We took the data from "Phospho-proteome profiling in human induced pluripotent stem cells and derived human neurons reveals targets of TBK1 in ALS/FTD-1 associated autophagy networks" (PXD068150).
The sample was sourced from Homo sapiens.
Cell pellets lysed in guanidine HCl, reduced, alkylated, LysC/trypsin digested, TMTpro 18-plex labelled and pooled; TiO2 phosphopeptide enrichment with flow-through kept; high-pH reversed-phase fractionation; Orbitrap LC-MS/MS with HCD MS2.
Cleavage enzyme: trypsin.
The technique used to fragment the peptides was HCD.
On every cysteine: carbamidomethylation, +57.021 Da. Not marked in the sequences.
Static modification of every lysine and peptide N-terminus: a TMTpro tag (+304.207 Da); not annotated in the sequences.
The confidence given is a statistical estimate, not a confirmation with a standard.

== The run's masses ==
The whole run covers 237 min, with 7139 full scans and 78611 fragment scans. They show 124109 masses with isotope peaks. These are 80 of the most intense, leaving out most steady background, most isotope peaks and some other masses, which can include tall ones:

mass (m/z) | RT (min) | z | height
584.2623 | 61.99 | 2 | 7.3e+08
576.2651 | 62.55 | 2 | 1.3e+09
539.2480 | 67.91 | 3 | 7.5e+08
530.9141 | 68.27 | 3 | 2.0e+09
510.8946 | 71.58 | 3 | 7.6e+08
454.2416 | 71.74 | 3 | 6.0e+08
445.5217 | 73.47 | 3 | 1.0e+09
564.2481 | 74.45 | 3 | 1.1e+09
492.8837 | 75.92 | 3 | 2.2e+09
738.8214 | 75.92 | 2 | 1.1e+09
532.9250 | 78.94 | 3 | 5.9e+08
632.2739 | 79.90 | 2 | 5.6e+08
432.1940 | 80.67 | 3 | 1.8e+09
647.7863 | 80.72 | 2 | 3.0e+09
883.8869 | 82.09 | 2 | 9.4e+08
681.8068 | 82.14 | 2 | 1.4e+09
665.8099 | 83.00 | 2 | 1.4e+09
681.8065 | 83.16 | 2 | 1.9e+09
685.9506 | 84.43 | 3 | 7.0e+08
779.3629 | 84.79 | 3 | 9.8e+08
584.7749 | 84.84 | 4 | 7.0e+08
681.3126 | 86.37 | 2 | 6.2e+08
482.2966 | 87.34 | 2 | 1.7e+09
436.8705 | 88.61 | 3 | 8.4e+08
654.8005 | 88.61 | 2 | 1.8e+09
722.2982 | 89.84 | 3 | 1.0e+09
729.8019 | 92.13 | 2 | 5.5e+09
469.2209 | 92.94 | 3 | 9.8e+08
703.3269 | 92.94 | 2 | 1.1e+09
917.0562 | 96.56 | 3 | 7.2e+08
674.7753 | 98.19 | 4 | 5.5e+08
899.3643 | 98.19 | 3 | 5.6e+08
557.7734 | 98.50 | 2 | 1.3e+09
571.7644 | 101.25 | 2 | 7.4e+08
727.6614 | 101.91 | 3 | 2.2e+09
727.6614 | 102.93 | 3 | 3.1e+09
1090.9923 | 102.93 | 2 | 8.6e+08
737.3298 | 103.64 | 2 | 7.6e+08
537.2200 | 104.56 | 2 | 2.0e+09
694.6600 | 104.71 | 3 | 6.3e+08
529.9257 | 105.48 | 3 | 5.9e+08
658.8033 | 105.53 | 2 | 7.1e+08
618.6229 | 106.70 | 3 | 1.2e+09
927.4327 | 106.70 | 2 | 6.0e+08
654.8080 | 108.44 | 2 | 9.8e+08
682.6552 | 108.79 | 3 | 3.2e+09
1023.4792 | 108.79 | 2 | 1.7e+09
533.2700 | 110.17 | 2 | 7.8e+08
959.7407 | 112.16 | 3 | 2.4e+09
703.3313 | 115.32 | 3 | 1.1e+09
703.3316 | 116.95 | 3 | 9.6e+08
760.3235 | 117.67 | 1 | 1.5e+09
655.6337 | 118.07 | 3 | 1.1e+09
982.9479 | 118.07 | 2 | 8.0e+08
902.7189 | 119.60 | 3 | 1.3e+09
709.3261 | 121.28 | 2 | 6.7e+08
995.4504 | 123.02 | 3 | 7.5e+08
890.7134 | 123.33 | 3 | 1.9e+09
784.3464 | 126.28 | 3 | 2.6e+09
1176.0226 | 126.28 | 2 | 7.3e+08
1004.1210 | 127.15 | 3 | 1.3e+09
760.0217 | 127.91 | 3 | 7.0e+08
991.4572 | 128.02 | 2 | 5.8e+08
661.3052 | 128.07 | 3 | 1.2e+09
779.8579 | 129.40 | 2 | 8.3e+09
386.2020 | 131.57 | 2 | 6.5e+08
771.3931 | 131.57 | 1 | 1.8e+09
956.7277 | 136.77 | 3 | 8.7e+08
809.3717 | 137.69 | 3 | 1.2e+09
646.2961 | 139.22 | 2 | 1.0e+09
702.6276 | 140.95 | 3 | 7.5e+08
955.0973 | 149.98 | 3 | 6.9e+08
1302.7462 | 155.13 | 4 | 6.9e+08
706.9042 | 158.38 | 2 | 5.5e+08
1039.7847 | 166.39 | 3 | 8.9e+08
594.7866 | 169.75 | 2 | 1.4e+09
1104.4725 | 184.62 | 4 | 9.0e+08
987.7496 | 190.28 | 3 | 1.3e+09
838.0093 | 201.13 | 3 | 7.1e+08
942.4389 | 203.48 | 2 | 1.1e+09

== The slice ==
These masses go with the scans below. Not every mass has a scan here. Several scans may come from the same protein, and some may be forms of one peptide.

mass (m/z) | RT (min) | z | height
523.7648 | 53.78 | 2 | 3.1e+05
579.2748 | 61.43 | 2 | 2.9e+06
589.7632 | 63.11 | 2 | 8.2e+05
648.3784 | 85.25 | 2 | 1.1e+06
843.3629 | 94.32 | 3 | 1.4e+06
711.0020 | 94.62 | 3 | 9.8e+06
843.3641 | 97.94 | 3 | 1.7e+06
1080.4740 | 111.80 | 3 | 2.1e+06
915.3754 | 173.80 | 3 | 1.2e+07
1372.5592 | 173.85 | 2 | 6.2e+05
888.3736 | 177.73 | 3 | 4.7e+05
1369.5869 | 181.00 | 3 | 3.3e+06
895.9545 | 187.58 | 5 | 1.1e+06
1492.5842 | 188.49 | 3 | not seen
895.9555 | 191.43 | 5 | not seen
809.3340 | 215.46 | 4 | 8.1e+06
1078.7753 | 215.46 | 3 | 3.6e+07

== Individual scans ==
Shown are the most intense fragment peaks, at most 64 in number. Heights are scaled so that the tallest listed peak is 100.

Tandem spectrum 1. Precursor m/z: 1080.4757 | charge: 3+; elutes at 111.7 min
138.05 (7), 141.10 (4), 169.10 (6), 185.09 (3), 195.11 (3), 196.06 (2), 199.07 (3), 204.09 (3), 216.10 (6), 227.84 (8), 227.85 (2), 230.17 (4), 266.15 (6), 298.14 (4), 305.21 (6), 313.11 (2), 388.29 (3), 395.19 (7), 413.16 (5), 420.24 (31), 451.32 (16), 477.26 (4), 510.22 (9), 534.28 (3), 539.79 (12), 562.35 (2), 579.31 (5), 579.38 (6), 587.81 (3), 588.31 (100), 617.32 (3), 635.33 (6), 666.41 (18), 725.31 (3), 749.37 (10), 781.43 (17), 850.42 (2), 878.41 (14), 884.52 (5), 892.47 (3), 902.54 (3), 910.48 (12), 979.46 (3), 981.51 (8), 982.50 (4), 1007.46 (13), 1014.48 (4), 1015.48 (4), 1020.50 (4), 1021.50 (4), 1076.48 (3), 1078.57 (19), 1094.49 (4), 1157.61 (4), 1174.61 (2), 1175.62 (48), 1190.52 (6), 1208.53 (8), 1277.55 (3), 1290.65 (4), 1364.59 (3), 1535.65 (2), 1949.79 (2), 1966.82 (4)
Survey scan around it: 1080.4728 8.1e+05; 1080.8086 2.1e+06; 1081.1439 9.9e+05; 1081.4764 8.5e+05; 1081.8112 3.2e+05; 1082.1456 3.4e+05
Top candidate: unassigned

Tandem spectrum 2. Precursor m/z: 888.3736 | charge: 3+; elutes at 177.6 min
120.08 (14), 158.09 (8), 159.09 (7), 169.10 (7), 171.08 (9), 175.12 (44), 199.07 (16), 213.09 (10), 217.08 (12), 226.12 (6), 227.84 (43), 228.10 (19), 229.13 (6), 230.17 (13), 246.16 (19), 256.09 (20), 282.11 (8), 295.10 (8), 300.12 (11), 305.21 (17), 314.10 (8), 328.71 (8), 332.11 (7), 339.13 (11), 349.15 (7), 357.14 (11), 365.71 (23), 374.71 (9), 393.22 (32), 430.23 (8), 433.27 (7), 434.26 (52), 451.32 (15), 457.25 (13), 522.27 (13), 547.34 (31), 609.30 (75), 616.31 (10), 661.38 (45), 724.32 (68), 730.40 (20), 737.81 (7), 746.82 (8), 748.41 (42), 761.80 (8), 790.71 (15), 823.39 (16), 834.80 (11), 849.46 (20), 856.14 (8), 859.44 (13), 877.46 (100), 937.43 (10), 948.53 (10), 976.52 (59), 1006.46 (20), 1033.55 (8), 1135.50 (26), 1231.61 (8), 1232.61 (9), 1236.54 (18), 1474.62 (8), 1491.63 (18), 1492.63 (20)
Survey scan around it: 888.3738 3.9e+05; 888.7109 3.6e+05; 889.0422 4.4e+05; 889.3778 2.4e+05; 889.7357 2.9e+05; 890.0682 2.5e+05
Top candidate: ELNSEVGS(+79.97)ETES(+79.97)NVDSEFAR
How sure: 98%
Source protein: Dystrobrevin alpha (DTNA, Q9Y4J8)
Marked peaks: 877.46 b5; 609.30 y5; 724.32 y6; 976.52 b6; 434.26 b1; 661.38 b3; 175.12 y1; 748.41 b4; 393.22 y3; 547.34 b2; 1135.50 y10-H3PO4; 730.40 b4-H2O; 1006.46 y9-H3PO4; 849.46 a5; 246.16 y2; 1236.54 y11-H3PO4; 305.21 intact tag; 199.07 int SE-H2O; 823.39 y7; 120.08 imm F; 522.27 y4; 859.44 b5-H2O; 217.08 int SE; 948.53 a6; 937.43 y8; 1232.61 b9-H3PO4 M+1; 1231.61 b9-H3PO4; 158.09 y1-NH3; 314.10 int DSE-H2O; 1033.55 b7; 332.11 int DSE; 229.13 y2-NH3

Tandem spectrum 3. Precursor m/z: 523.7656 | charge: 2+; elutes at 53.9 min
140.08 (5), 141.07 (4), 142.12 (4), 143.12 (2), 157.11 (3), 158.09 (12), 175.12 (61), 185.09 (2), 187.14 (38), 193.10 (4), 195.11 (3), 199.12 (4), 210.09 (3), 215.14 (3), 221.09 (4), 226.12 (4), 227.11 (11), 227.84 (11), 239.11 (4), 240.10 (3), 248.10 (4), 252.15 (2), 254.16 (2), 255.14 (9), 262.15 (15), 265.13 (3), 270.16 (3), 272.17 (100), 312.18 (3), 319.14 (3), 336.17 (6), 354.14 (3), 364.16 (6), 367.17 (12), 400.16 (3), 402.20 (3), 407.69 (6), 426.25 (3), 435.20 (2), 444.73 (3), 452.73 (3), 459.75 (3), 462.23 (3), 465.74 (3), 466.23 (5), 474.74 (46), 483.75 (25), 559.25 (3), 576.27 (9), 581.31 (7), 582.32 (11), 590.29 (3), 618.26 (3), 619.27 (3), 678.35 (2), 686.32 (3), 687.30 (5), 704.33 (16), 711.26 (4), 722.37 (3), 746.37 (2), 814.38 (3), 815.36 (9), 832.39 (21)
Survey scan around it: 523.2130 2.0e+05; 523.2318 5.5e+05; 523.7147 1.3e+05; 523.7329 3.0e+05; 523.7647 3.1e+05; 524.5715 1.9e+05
Top candidate: no peptide assigned

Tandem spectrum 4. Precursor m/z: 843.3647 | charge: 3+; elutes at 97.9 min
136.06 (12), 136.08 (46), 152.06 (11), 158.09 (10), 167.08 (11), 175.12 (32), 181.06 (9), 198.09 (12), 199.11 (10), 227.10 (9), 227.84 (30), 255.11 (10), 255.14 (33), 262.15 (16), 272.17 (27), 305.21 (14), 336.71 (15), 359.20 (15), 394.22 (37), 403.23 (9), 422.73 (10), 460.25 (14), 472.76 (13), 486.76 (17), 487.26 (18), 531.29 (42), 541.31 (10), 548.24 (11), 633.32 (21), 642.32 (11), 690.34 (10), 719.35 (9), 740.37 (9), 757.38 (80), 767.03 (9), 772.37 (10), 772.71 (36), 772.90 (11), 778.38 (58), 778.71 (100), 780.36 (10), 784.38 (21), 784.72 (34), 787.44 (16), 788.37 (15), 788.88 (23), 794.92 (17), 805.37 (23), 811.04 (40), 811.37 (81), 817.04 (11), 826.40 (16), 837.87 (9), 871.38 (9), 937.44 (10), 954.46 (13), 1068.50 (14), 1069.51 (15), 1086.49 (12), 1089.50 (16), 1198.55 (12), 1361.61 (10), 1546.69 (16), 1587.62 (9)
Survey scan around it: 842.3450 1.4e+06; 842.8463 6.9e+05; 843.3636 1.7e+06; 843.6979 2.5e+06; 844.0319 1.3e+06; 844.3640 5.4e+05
Top candidate: RAAS(+79.97)DGQYENQS(+79.97)PEATSPR
How sure: 99%
Source protein: Tensin-1 (TNS1, Q9HBL0)
Marked peaks: 757.38 y7; 136.08 imm Y; 531.29 y5; 394.22 b5-H3PO4(2+); 255.14 y2-NH3; 175.12 y1; 272.17 y2; 487.26 b7-H3PO4(2+) M+1; 486.76 b7-H3PO4(2+); 826.40 y8-H3PO4; 787.44 b5-H3PO4; 336.71 b4-H3PO4(2+); 359.20 y3; 1069.51 y10-H3PO4 M+1; 460.25 y4; 1068.50 y10-H3PO4; 305.21 intact tag; 954.46 y9-H3PO4; 642.32 y6-H2O; 422.73 b6-H3PO4(2+); 158.09 y1-NH3

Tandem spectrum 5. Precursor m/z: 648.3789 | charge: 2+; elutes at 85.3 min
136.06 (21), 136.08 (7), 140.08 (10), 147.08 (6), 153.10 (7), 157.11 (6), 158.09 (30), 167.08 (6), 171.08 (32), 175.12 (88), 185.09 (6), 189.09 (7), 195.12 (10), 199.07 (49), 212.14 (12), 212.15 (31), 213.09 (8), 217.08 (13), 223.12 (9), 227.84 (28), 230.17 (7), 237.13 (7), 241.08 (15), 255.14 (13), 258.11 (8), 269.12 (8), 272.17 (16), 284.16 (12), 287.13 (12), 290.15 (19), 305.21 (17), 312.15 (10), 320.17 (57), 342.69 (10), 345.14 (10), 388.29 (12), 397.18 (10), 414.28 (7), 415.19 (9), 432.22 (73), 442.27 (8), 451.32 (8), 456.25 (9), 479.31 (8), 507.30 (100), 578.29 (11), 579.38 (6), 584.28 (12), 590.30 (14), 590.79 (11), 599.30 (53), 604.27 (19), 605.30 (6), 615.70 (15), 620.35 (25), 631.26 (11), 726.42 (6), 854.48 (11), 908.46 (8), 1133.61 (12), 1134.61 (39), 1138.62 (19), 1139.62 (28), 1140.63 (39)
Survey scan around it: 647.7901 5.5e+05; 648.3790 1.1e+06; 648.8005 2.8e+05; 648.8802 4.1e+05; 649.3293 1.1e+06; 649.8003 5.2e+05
Top candidate: HQNVQLPR
How sure: 99%
Source protein: Polypyrimidine tract-binding protein 1 (PTBP1, P26599)
Marked peaks: 175.12 y1; 158.09 y1-NH3; 305.21 intact tag; 272.17 y2; 255.14 y2-NH3; 854.48 y7; 456.25 b5(2+); 442.27 b1; 414.28 a1; 157.11 y1-H2O; 726.42 y6

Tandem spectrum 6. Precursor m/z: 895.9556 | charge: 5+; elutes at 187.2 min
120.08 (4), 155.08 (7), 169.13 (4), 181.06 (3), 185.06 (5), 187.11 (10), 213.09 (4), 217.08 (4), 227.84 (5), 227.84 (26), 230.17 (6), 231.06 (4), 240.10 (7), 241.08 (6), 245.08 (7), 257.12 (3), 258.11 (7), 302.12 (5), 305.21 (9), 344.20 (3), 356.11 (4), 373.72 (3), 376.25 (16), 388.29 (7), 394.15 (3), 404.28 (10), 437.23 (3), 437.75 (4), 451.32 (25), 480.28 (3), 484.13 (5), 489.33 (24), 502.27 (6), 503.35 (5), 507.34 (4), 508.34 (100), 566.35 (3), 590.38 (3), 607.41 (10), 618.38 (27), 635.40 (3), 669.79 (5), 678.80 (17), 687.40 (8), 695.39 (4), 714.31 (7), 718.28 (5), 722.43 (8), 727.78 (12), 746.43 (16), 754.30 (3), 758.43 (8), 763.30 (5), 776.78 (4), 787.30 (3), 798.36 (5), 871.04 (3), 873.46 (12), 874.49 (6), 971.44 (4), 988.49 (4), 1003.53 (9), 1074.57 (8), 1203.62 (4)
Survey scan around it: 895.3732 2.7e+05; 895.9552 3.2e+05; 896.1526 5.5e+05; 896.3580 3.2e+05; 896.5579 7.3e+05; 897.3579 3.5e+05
Top candidate: ALEQQEAES(+79.97)DS(+79.97)S(+79.97)DT(+79.97)EEKDDDDDDEEDVGK
How sure: 70%
Also possible: something else (30%)
Source protein: Protein MAK16 homolog (MAK16, Q9BXY0), if the peptide is right
Marked peaks: 508.34 y2; 618.38 b3; 451.32 y1; 489.33 b2; 376.25 b1; 746.43 b4; 607.41 y3; 1003.53 b6; 305.21 intact tag; 722.43 y4; 1074.57 b7; 258.11 int EQ; 245.08 int DE; 240.10 int EQ-H2O; 874.49 b5; 231.06 int DD; 1203.62 b8; 217.08 int DE-CO; 590.38 a3; 257.12 int QQ

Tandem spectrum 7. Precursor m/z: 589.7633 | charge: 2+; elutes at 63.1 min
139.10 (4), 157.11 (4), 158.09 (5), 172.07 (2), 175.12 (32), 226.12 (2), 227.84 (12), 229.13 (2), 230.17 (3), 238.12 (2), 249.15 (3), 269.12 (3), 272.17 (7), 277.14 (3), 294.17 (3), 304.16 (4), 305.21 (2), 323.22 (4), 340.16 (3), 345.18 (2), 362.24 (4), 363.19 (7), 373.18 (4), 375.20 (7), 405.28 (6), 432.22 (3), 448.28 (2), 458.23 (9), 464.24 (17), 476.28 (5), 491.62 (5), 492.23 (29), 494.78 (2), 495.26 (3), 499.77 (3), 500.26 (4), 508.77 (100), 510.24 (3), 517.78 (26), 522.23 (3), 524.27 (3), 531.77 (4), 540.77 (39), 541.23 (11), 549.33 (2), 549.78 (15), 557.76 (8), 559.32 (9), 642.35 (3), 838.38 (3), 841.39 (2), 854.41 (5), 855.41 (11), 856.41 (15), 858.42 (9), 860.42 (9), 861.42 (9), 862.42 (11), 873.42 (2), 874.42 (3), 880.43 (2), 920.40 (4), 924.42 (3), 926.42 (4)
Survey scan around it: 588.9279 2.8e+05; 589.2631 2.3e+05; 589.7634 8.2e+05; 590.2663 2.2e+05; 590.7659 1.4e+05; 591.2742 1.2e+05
Top candidate: GNT(+79.97)M(+15.99)AER
How sure: 90%
Source protein: Dystrobrevin alpha (DTNA, Q9Y4J8)
Marked peaks: 540.77 prec-H3PO4(2+); 175.12 y1; 458.23 y4-CH4SO; 559.32 b3-H3PO4; 557.76 prec-CH4SO(2+); 375.20 y3; 158.09 y1-NH3; 476.28 b2; 157.11 y1-H2O; 362.24 b1; 304.16 y2; 522.23 y4; 448.28 a2; 305.21 intact tag

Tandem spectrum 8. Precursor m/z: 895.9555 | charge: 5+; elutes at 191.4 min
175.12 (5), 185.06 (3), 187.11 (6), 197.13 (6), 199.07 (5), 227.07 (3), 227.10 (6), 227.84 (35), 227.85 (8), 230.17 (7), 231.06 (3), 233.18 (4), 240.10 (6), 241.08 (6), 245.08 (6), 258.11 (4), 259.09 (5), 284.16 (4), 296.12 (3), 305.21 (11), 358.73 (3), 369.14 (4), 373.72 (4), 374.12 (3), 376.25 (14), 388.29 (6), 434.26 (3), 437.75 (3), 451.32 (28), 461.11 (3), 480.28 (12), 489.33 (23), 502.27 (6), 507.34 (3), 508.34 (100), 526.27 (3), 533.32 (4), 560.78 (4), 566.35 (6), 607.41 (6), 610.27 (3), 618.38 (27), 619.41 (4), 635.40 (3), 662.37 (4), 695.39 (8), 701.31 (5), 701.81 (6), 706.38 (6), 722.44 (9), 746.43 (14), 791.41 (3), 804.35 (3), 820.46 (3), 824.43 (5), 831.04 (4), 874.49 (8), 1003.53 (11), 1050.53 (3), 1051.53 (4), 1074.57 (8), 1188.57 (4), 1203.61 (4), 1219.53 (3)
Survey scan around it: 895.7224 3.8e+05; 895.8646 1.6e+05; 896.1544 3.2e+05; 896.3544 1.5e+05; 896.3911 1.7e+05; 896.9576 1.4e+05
Top candidate: ALEQQEAES(+79.97)DS(+79.97)S(+79.97)DT(+79.97)EEKDDDDDDEEDVGK
How sure: 70%
Also possible: something else (30%)
Source protein: Protein MAK16 homolog (MAK16, Q9BXY0), if the peptide is right
Marked peaks: 508.34 y2; 451.32 y1; 618.38 b3; 489.33 b2; 746.43 b4; 376.25 b1; 1003.53 b6; 305.21 intact tag; 722.44 y4; 874.49 b5; 1074.57 b7; 240.10 int EQ-H2O; 241.08 int EE-H2O; 607.41 y3; 245.08 int DE; 259.09 int EE; 1203.61 b8; 258.11 int EQ; 231.06 int DD; 227.07 int DE-H2O; 461.11 int DDDD; 374.12 int DEE

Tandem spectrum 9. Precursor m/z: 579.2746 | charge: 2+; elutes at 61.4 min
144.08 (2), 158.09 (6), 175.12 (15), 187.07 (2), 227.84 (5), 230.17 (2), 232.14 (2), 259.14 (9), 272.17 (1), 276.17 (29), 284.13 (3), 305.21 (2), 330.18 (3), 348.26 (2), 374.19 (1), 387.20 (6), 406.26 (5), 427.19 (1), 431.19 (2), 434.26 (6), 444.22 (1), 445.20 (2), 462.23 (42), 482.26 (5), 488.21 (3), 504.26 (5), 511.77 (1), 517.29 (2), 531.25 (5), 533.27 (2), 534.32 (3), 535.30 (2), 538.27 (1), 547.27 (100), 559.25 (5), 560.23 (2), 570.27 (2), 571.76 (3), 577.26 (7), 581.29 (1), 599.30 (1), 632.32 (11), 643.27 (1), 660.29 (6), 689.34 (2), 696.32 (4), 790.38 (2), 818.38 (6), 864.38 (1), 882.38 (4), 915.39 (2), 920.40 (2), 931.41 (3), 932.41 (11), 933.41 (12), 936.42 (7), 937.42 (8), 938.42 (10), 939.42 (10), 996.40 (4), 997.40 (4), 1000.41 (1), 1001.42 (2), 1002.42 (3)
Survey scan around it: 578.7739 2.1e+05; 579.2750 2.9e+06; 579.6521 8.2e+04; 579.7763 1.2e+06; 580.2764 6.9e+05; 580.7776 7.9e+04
Top candidate: EM(+15.99)N(+0.98)GETR
How sure: 99%
Source protein: Nucleolar RNA helicase 2 (DDX21, Q9NR30)
Marked peaks: 547.27 prec-CH4SO(2+); 462.23 y4; 276.17 y2; 175.12 y1; 632.32 b3-CH4SO; 259.14 y2-NH3; 577.26 y5; 387.20 y3-H2O; 158.09 y1-NH3; 434.26 b1; 818.38 b5-CH4SO; 660.29 y6-CH4SO; 406.26 a1; 559.25 y5-H2O; 882.38 b5; 696.32 b3; 560.23 y5-NH3; 445.20 y4-NH3; 689.34 b4-CH4SO; 570.27 prec-H2O(2+); 517.29 b2-CH4SO; 305.21 intact tag; 444.22 y4-H2O; 581.29 b2; 864.38 b5-H2O

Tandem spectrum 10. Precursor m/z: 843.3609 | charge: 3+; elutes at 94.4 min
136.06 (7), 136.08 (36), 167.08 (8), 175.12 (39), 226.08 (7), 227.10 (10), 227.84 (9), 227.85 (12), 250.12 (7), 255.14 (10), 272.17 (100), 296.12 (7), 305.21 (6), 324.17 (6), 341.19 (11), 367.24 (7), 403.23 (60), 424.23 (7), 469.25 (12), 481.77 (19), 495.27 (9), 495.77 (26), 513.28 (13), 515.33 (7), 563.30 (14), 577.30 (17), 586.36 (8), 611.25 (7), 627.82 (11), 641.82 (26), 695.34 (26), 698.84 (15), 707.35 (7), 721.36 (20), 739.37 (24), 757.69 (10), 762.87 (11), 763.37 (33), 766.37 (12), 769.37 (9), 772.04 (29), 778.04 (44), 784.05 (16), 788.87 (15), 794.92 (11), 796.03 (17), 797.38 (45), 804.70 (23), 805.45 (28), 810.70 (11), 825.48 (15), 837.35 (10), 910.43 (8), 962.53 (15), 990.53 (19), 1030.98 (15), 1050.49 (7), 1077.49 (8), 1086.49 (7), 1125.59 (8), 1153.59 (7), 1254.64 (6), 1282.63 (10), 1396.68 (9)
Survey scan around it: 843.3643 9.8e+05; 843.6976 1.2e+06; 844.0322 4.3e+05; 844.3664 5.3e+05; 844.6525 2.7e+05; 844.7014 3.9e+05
Top candidate: RAASDGQYENQS(+79.97)PEATS(+79.97)PR
How sure: 98%
Source protein: Tensin-1 (TNS1, Q9HBL0)
Marked peaks: 272.17 y2; 403.23 b5(2+); 797.38 b12-H3PO4(2+); 175.12 y1; 136.08 imm Y; 805.45 b5; 641.82 b9(2+); 495.77 b7(2+); 739.37 y7-H3PO4; 990.53 b7; 577.30 b8(2+); 962.53 a7; 698.84 b10(2+); 513.28 y5-H3PO4; 762.87 b11(2+); 810.70 prec-H3PO4(3+); 341.19 y3-H3PO4; 1282.63 b9; 837.35 y7; 255.14 y2-NH3; 227.10 int PE; 1396.68 b10; 586.36 b3-NH3; 1125.59 a8; 910.43 b14-H3PO4(2+); 1153.59 b8; 515.33 b2-NH3; 611.25 y5; 305.21 intact tag; 1254.64 a9

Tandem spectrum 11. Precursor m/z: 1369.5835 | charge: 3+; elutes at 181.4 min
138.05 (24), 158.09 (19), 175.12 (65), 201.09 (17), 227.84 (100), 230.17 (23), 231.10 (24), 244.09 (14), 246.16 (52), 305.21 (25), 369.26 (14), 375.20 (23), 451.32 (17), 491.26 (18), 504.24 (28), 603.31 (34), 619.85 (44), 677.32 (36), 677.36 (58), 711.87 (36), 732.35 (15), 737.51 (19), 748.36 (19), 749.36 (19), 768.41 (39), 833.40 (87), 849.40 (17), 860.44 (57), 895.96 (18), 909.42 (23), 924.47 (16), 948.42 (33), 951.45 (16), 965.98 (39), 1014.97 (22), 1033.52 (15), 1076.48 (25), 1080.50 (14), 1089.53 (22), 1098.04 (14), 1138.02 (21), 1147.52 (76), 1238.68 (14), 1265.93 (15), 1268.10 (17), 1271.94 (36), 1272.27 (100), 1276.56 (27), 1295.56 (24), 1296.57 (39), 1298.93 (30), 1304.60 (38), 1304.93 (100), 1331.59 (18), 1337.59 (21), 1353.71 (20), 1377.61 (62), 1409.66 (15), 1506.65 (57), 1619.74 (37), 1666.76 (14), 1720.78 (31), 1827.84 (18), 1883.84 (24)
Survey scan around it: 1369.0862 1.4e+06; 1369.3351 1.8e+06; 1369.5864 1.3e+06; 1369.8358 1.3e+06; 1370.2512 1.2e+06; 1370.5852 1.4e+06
Top candidate: T(+79.97)VDEEVDENSSGM(+15.99)FAAEETGEALSEETTAGEQSTR
How sure: 90%
Source protein: Guanine nucleotide-binding protein-like 3 (GNL3, Q9BVP2)
Marked peaks: 175.12 y1; 860.44 b5-H3PO4; 677.32 y6; 948.42 y18(2+); 305.21 intact tag; 1295.56 y12; 158.09 y1-NH3; 748.36 y7; 491.26 y4; 849.40 y8

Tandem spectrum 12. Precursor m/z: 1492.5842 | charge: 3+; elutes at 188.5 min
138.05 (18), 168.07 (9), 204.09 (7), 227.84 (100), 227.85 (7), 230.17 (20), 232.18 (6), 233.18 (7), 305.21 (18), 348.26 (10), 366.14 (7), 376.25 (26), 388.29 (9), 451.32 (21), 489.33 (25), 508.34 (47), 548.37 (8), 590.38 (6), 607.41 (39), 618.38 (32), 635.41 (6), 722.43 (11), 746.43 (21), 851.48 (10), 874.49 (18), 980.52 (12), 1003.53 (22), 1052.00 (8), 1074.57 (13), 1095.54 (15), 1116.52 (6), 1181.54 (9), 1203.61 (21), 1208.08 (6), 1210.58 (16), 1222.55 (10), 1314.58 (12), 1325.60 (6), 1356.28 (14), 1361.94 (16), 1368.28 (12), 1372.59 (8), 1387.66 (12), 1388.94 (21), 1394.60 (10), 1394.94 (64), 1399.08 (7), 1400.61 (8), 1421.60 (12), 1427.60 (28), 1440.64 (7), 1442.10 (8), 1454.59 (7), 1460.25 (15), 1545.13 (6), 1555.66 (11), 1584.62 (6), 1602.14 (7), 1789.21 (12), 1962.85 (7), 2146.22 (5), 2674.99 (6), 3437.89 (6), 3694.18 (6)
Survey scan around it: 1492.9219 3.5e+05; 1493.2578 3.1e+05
Top candidate: ALEQQEAES(+79.97)DS(+79.97)S(+79.97)DT(+79.97)EEKDDDDDDEEDVGK
How sure: 95%
Source protein: Protein MAK16 homolog (MAK16, Q9BXY0)
Marked peaks: 508.34 y2; 607.41 y3; 618.38 b3; 376.25 b1; 489.33 b2; 1003.53 b6; 451.32 y1; 1203.61 b8; 746.43 b4; 874.49 b5; 305.21 intact tag; 1210.58 y8; 1095.54 y7; 1074.57 b7; 1387.66 b10-H3PO4; 980.52 y6; 1555.66 y11; 722.43 y4; 1222.55 y16-H3PO4(2+); 348.26 a1; 851.48 y5; 1052.00 y13(2+); 1325.60 y9; 590.38 a3; 1116.52 y14(2+)

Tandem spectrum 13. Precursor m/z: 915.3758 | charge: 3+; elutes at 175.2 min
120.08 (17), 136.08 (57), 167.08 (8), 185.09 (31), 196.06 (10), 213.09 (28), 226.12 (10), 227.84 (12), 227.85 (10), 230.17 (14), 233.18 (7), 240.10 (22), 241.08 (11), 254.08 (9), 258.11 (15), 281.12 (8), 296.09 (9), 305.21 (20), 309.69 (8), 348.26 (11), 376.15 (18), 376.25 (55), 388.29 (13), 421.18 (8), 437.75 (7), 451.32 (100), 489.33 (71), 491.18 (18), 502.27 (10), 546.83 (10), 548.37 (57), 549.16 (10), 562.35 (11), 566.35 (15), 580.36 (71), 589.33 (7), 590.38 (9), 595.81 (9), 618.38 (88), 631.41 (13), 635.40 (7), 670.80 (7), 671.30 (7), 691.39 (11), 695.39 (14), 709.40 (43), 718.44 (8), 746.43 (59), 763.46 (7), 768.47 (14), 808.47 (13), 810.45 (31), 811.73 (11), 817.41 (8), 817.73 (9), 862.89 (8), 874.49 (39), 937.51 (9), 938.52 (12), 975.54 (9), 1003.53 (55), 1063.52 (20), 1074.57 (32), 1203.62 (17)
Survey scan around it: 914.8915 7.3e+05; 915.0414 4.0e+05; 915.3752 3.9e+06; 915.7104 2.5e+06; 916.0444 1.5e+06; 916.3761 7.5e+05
Against scan 12, this peptide measures about 1731.63 Da lighter. Shared peaks include that scan's b2, b3, b4, b5, b6, b7, b8 and y1.
Top candidate: ALEQQEAES(+79.97)DS(+79.97)S(+79.97)DTEEK
How sure: 90%
Source protein: Protein MAK16 homolog (MAK16, Q9BXY0)
Marked peaks: 451.32 y1; 618.38 b3; 489.33 b2; 580.36 y2; 746.43 b4; 1003.53 b6; 376.25 b1; 709.40 y3; 874.49 b5; 1074.57 b7; 810.45 y4; 240.10 int EQ-H2O; 305.21 intact tag; 1203.62 b8; 258.11 int EQ; 562.35 y2-H2O; 348.26 a1; 691.39 y3-H2O; 590.38 a3; 975.54 a6; 718.44 a4

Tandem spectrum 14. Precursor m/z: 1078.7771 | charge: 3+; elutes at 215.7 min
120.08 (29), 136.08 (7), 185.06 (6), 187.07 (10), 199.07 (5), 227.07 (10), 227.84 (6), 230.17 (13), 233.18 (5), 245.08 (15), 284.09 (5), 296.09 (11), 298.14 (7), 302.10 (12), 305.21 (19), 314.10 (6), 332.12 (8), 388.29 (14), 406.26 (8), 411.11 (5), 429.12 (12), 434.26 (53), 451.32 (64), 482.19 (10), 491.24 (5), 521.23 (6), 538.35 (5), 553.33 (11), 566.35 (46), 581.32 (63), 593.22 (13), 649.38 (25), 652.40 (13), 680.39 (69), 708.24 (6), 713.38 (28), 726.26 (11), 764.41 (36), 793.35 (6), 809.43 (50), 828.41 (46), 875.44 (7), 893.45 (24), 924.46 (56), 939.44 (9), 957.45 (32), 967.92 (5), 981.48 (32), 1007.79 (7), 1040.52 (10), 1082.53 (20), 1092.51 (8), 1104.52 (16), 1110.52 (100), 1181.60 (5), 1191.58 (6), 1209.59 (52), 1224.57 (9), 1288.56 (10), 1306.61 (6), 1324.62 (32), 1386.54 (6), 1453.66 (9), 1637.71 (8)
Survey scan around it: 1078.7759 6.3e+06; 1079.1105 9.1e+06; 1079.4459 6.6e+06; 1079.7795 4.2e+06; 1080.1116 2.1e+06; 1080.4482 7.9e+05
Top candidate: EFVEDGEVDES(+79.97)DIS(+79.97)DFEDM(+15.99)DK
How sure: 99%
Source protein: Protein MAK16 homolog (MAK16, Q9BXY0)
Marked peaks: 1110.52 b7; 680.39 b3; 451.32 y1; 581.32 b2; 924.46 b5; 434.26 b1; 1209.59 b8; 809.43 b4; 566.35 y2; 828.41 y4; 764.41 y4-CH4SO; 981.48 b6; 957.45 y5; 1324.62 b9; 120.08 imm F; 713.38 y3; 649.38 y3-CH4SO; 893.45 y5-CH4SO; 1082.53 a7; 305.21 intact tag; 1104.52 y6; 245.08 int ED; 652.40 a3; 302.10 int EDG; 553.33 a2; 227.07 int ED-H2O; 1288.56 y8-H3PO4; 1040.52 y6-CH4SO; 187.07 int GE; 1453.66 b10; 939.44 y5-H2O; 1637.71 b12-H3PO4; 1092.51 b7-H2O; 406.26 a1; 1386.54 y8; 1191.58 b8-H2O; 1306.61 b9-H2O; 1181.60 a8; 284.09 int EDG-H2O

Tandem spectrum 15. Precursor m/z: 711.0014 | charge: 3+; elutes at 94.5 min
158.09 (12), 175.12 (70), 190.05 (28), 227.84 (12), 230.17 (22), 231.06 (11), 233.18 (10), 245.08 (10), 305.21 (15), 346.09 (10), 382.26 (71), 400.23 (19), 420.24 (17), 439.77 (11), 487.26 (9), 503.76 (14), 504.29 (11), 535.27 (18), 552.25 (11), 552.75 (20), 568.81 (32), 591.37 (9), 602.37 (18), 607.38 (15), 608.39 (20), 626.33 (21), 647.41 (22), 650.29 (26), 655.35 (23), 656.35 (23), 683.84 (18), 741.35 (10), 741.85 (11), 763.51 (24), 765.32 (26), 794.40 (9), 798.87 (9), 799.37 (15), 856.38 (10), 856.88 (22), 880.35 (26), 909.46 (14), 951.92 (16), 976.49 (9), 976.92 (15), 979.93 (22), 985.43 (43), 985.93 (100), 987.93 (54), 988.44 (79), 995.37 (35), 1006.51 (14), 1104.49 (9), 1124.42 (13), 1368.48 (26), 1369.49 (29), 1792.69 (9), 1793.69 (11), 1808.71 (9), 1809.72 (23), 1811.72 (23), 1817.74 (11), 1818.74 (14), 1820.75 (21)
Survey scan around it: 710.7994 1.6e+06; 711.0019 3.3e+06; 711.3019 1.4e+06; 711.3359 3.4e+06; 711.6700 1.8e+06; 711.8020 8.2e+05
Top candidate: DDDDDDEEDVGKR
How sure: 99%
Source protein: Protein MAK16 homolog (MAK16, Q9BXY0)
Marked peaks: 382.26 y4(2+); 175.12 y1; 995.37 b6; 568.81 y7(2+); 1369.49 b9 M+1; 650.29 b3; 765.32 b4; 880.35 b5; 1368.48 b9; 763.51 y4; 647.41 y3-NH3; 626.33 y8(2+); 535.27 b2; 683.84 y9(2+); 420.24 b1; 305.21 intact tag; 799.37 y11(2+) M+1; 1124.42 b7; 158.09 y1-NH3; 741.85 y10(2+) M+1; 504.29 y6(2+); 439.77 y5(2+); 856.38 y12(2+); 741.35 y10(2+); 346.09 int DDD; 798.87 y11(2+)

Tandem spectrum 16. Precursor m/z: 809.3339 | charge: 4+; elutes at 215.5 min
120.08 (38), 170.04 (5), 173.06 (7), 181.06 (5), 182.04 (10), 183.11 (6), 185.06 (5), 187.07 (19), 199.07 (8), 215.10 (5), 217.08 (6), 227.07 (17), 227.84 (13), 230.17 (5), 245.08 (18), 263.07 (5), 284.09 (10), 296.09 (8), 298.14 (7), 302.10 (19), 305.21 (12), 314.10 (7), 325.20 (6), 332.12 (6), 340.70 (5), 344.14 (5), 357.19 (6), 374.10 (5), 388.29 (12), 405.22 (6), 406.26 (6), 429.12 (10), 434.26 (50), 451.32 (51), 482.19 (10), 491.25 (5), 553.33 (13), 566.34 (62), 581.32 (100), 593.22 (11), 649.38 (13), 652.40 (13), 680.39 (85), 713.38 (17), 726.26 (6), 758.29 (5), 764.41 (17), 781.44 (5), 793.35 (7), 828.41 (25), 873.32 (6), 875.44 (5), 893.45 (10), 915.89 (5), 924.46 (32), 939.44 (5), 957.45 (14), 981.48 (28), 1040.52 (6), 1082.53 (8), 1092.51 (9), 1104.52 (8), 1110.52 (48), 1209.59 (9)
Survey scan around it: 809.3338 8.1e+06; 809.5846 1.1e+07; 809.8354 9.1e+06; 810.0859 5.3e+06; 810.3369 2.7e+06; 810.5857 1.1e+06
The same neutral mass as scan 14, in a different charge state and at about the same time. Recurring here: that scan's b7, b8, y1, y2, y3, y4, y5 and y6.
Top candidate: EFVEDGEVDES(+79.97)DIS(+79.97)DFEDM(+15.99)DK
How sure: 99%
Source protein: Protein MAK16 homolog (MAK16, Q9BXY0)
Marked peaks: 581.32 b2; 680.39 b3; 566.34 y2; 451.32 y1; 434.26 b1; 1110.52 b7; 120.08 imm F; 924.46 b5; 981.48 b6; 828.41 y4; 187.07 int GE; 302.10 int EDG; 245.08 int ED; 764.41 y4-CH4SO; 713.38 y3; 227.07 int ED-H2O; 957.45 y5; 652.40 a3; 553.33 a2; 649.38 y3-CH4SO; 305.21 intact tag; 284.09 int EDG-H2O; 893.45 y5-CH4SO; 1209.59 b8; 1092.51 b7-H2O; 1082.53 a7; 1104.52 y6; 173.06 int DG; 217.08 int ED-CO; 1040.52 y6-CH4SO; 325.20 y3-CH4SO(2+); 357.19 y3(2+); 406.26 a1; 939.44 y5-H2O; 263.07 int DM(+15.99); 344.14 int VED; 215.10 int VD

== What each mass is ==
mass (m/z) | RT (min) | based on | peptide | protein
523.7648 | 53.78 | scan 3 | unknown | -
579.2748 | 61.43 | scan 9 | EM(+15.99)N(+0.98)GETR | DDX21
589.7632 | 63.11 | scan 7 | GNT(+79.97)M(+15.99)AER | DTNA
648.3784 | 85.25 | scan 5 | HQNVQLPR | PTBP1
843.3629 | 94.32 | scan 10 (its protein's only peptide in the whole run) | RAASDGQYENQS(+79.97)PEATS(+79.97)PR | TNS1 (rests on one peptide)
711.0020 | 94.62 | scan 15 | DDDDDDEEDVGKR | MAK16
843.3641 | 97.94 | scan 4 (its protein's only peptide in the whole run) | RAAS(+79.97)DGQYENQS(+79.97)PEATSPR | TNS1 (rests on one peptide)
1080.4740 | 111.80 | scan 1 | unknown | -
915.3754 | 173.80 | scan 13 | ALEQQEAES(+79.97)DS(+79.97)S(+79.97)DTEEK | MAK16
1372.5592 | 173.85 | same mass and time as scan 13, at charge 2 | ALEQQEAES(+79.97)DS(+79.97)S(+79.97)DTEEK | MAK16
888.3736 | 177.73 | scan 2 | ELNSEVGS(+79.97)ETES(+79.97)NVDSEFAR | DTNA
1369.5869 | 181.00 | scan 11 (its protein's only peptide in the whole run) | T(+79.97)VDEEVDENSSGM(+15.99)FAAEETGEALSEETTAGEQSTR | GNL3 (rests on one peptide)
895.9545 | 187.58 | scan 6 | ALEQQEAES(+79.97)DS(+79.97)S(+79.97)DT(+79.97)EEKDDDDDDEEDVGK (uncertain) | MAK16, if the peptide is right
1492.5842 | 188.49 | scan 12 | ALEQQEAES(+79.97)DS(+79.97)S(+79.97)DT(+79.97)EEKDDDDDDEEDVGK | MAK16
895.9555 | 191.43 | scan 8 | ALEQQEAES(+79.97)DS(+79.97)S(+79.97)DT(+79.97)EEKDDDDDDEEDVGK (uncertain) | MAK16, if the peptide is right
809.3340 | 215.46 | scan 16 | EFVEDGEVDES(+79.97)DIS(+79.97)DFEDM(+15.99)DK | MAK16
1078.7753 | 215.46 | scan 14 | EFVEDGEVDES(+79.97)DIS(+79.97)DFEDM(+15.99)DK | MAK16

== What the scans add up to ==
- Scans 2 and 7: 2 peptides of Dystrobrevin alpha (DTNA, Q9Y4J8). These scans cover residues 9-15 and 634-653 of its 743 residues.
- Scans 12, 13, 14, 15 and 16: 4 peptides of Protein MAK16 homolog (MAK16, Q9BXY0). These scans cover residues 189-239 of its 300 residues. Scans 6 and 8 may belong here too.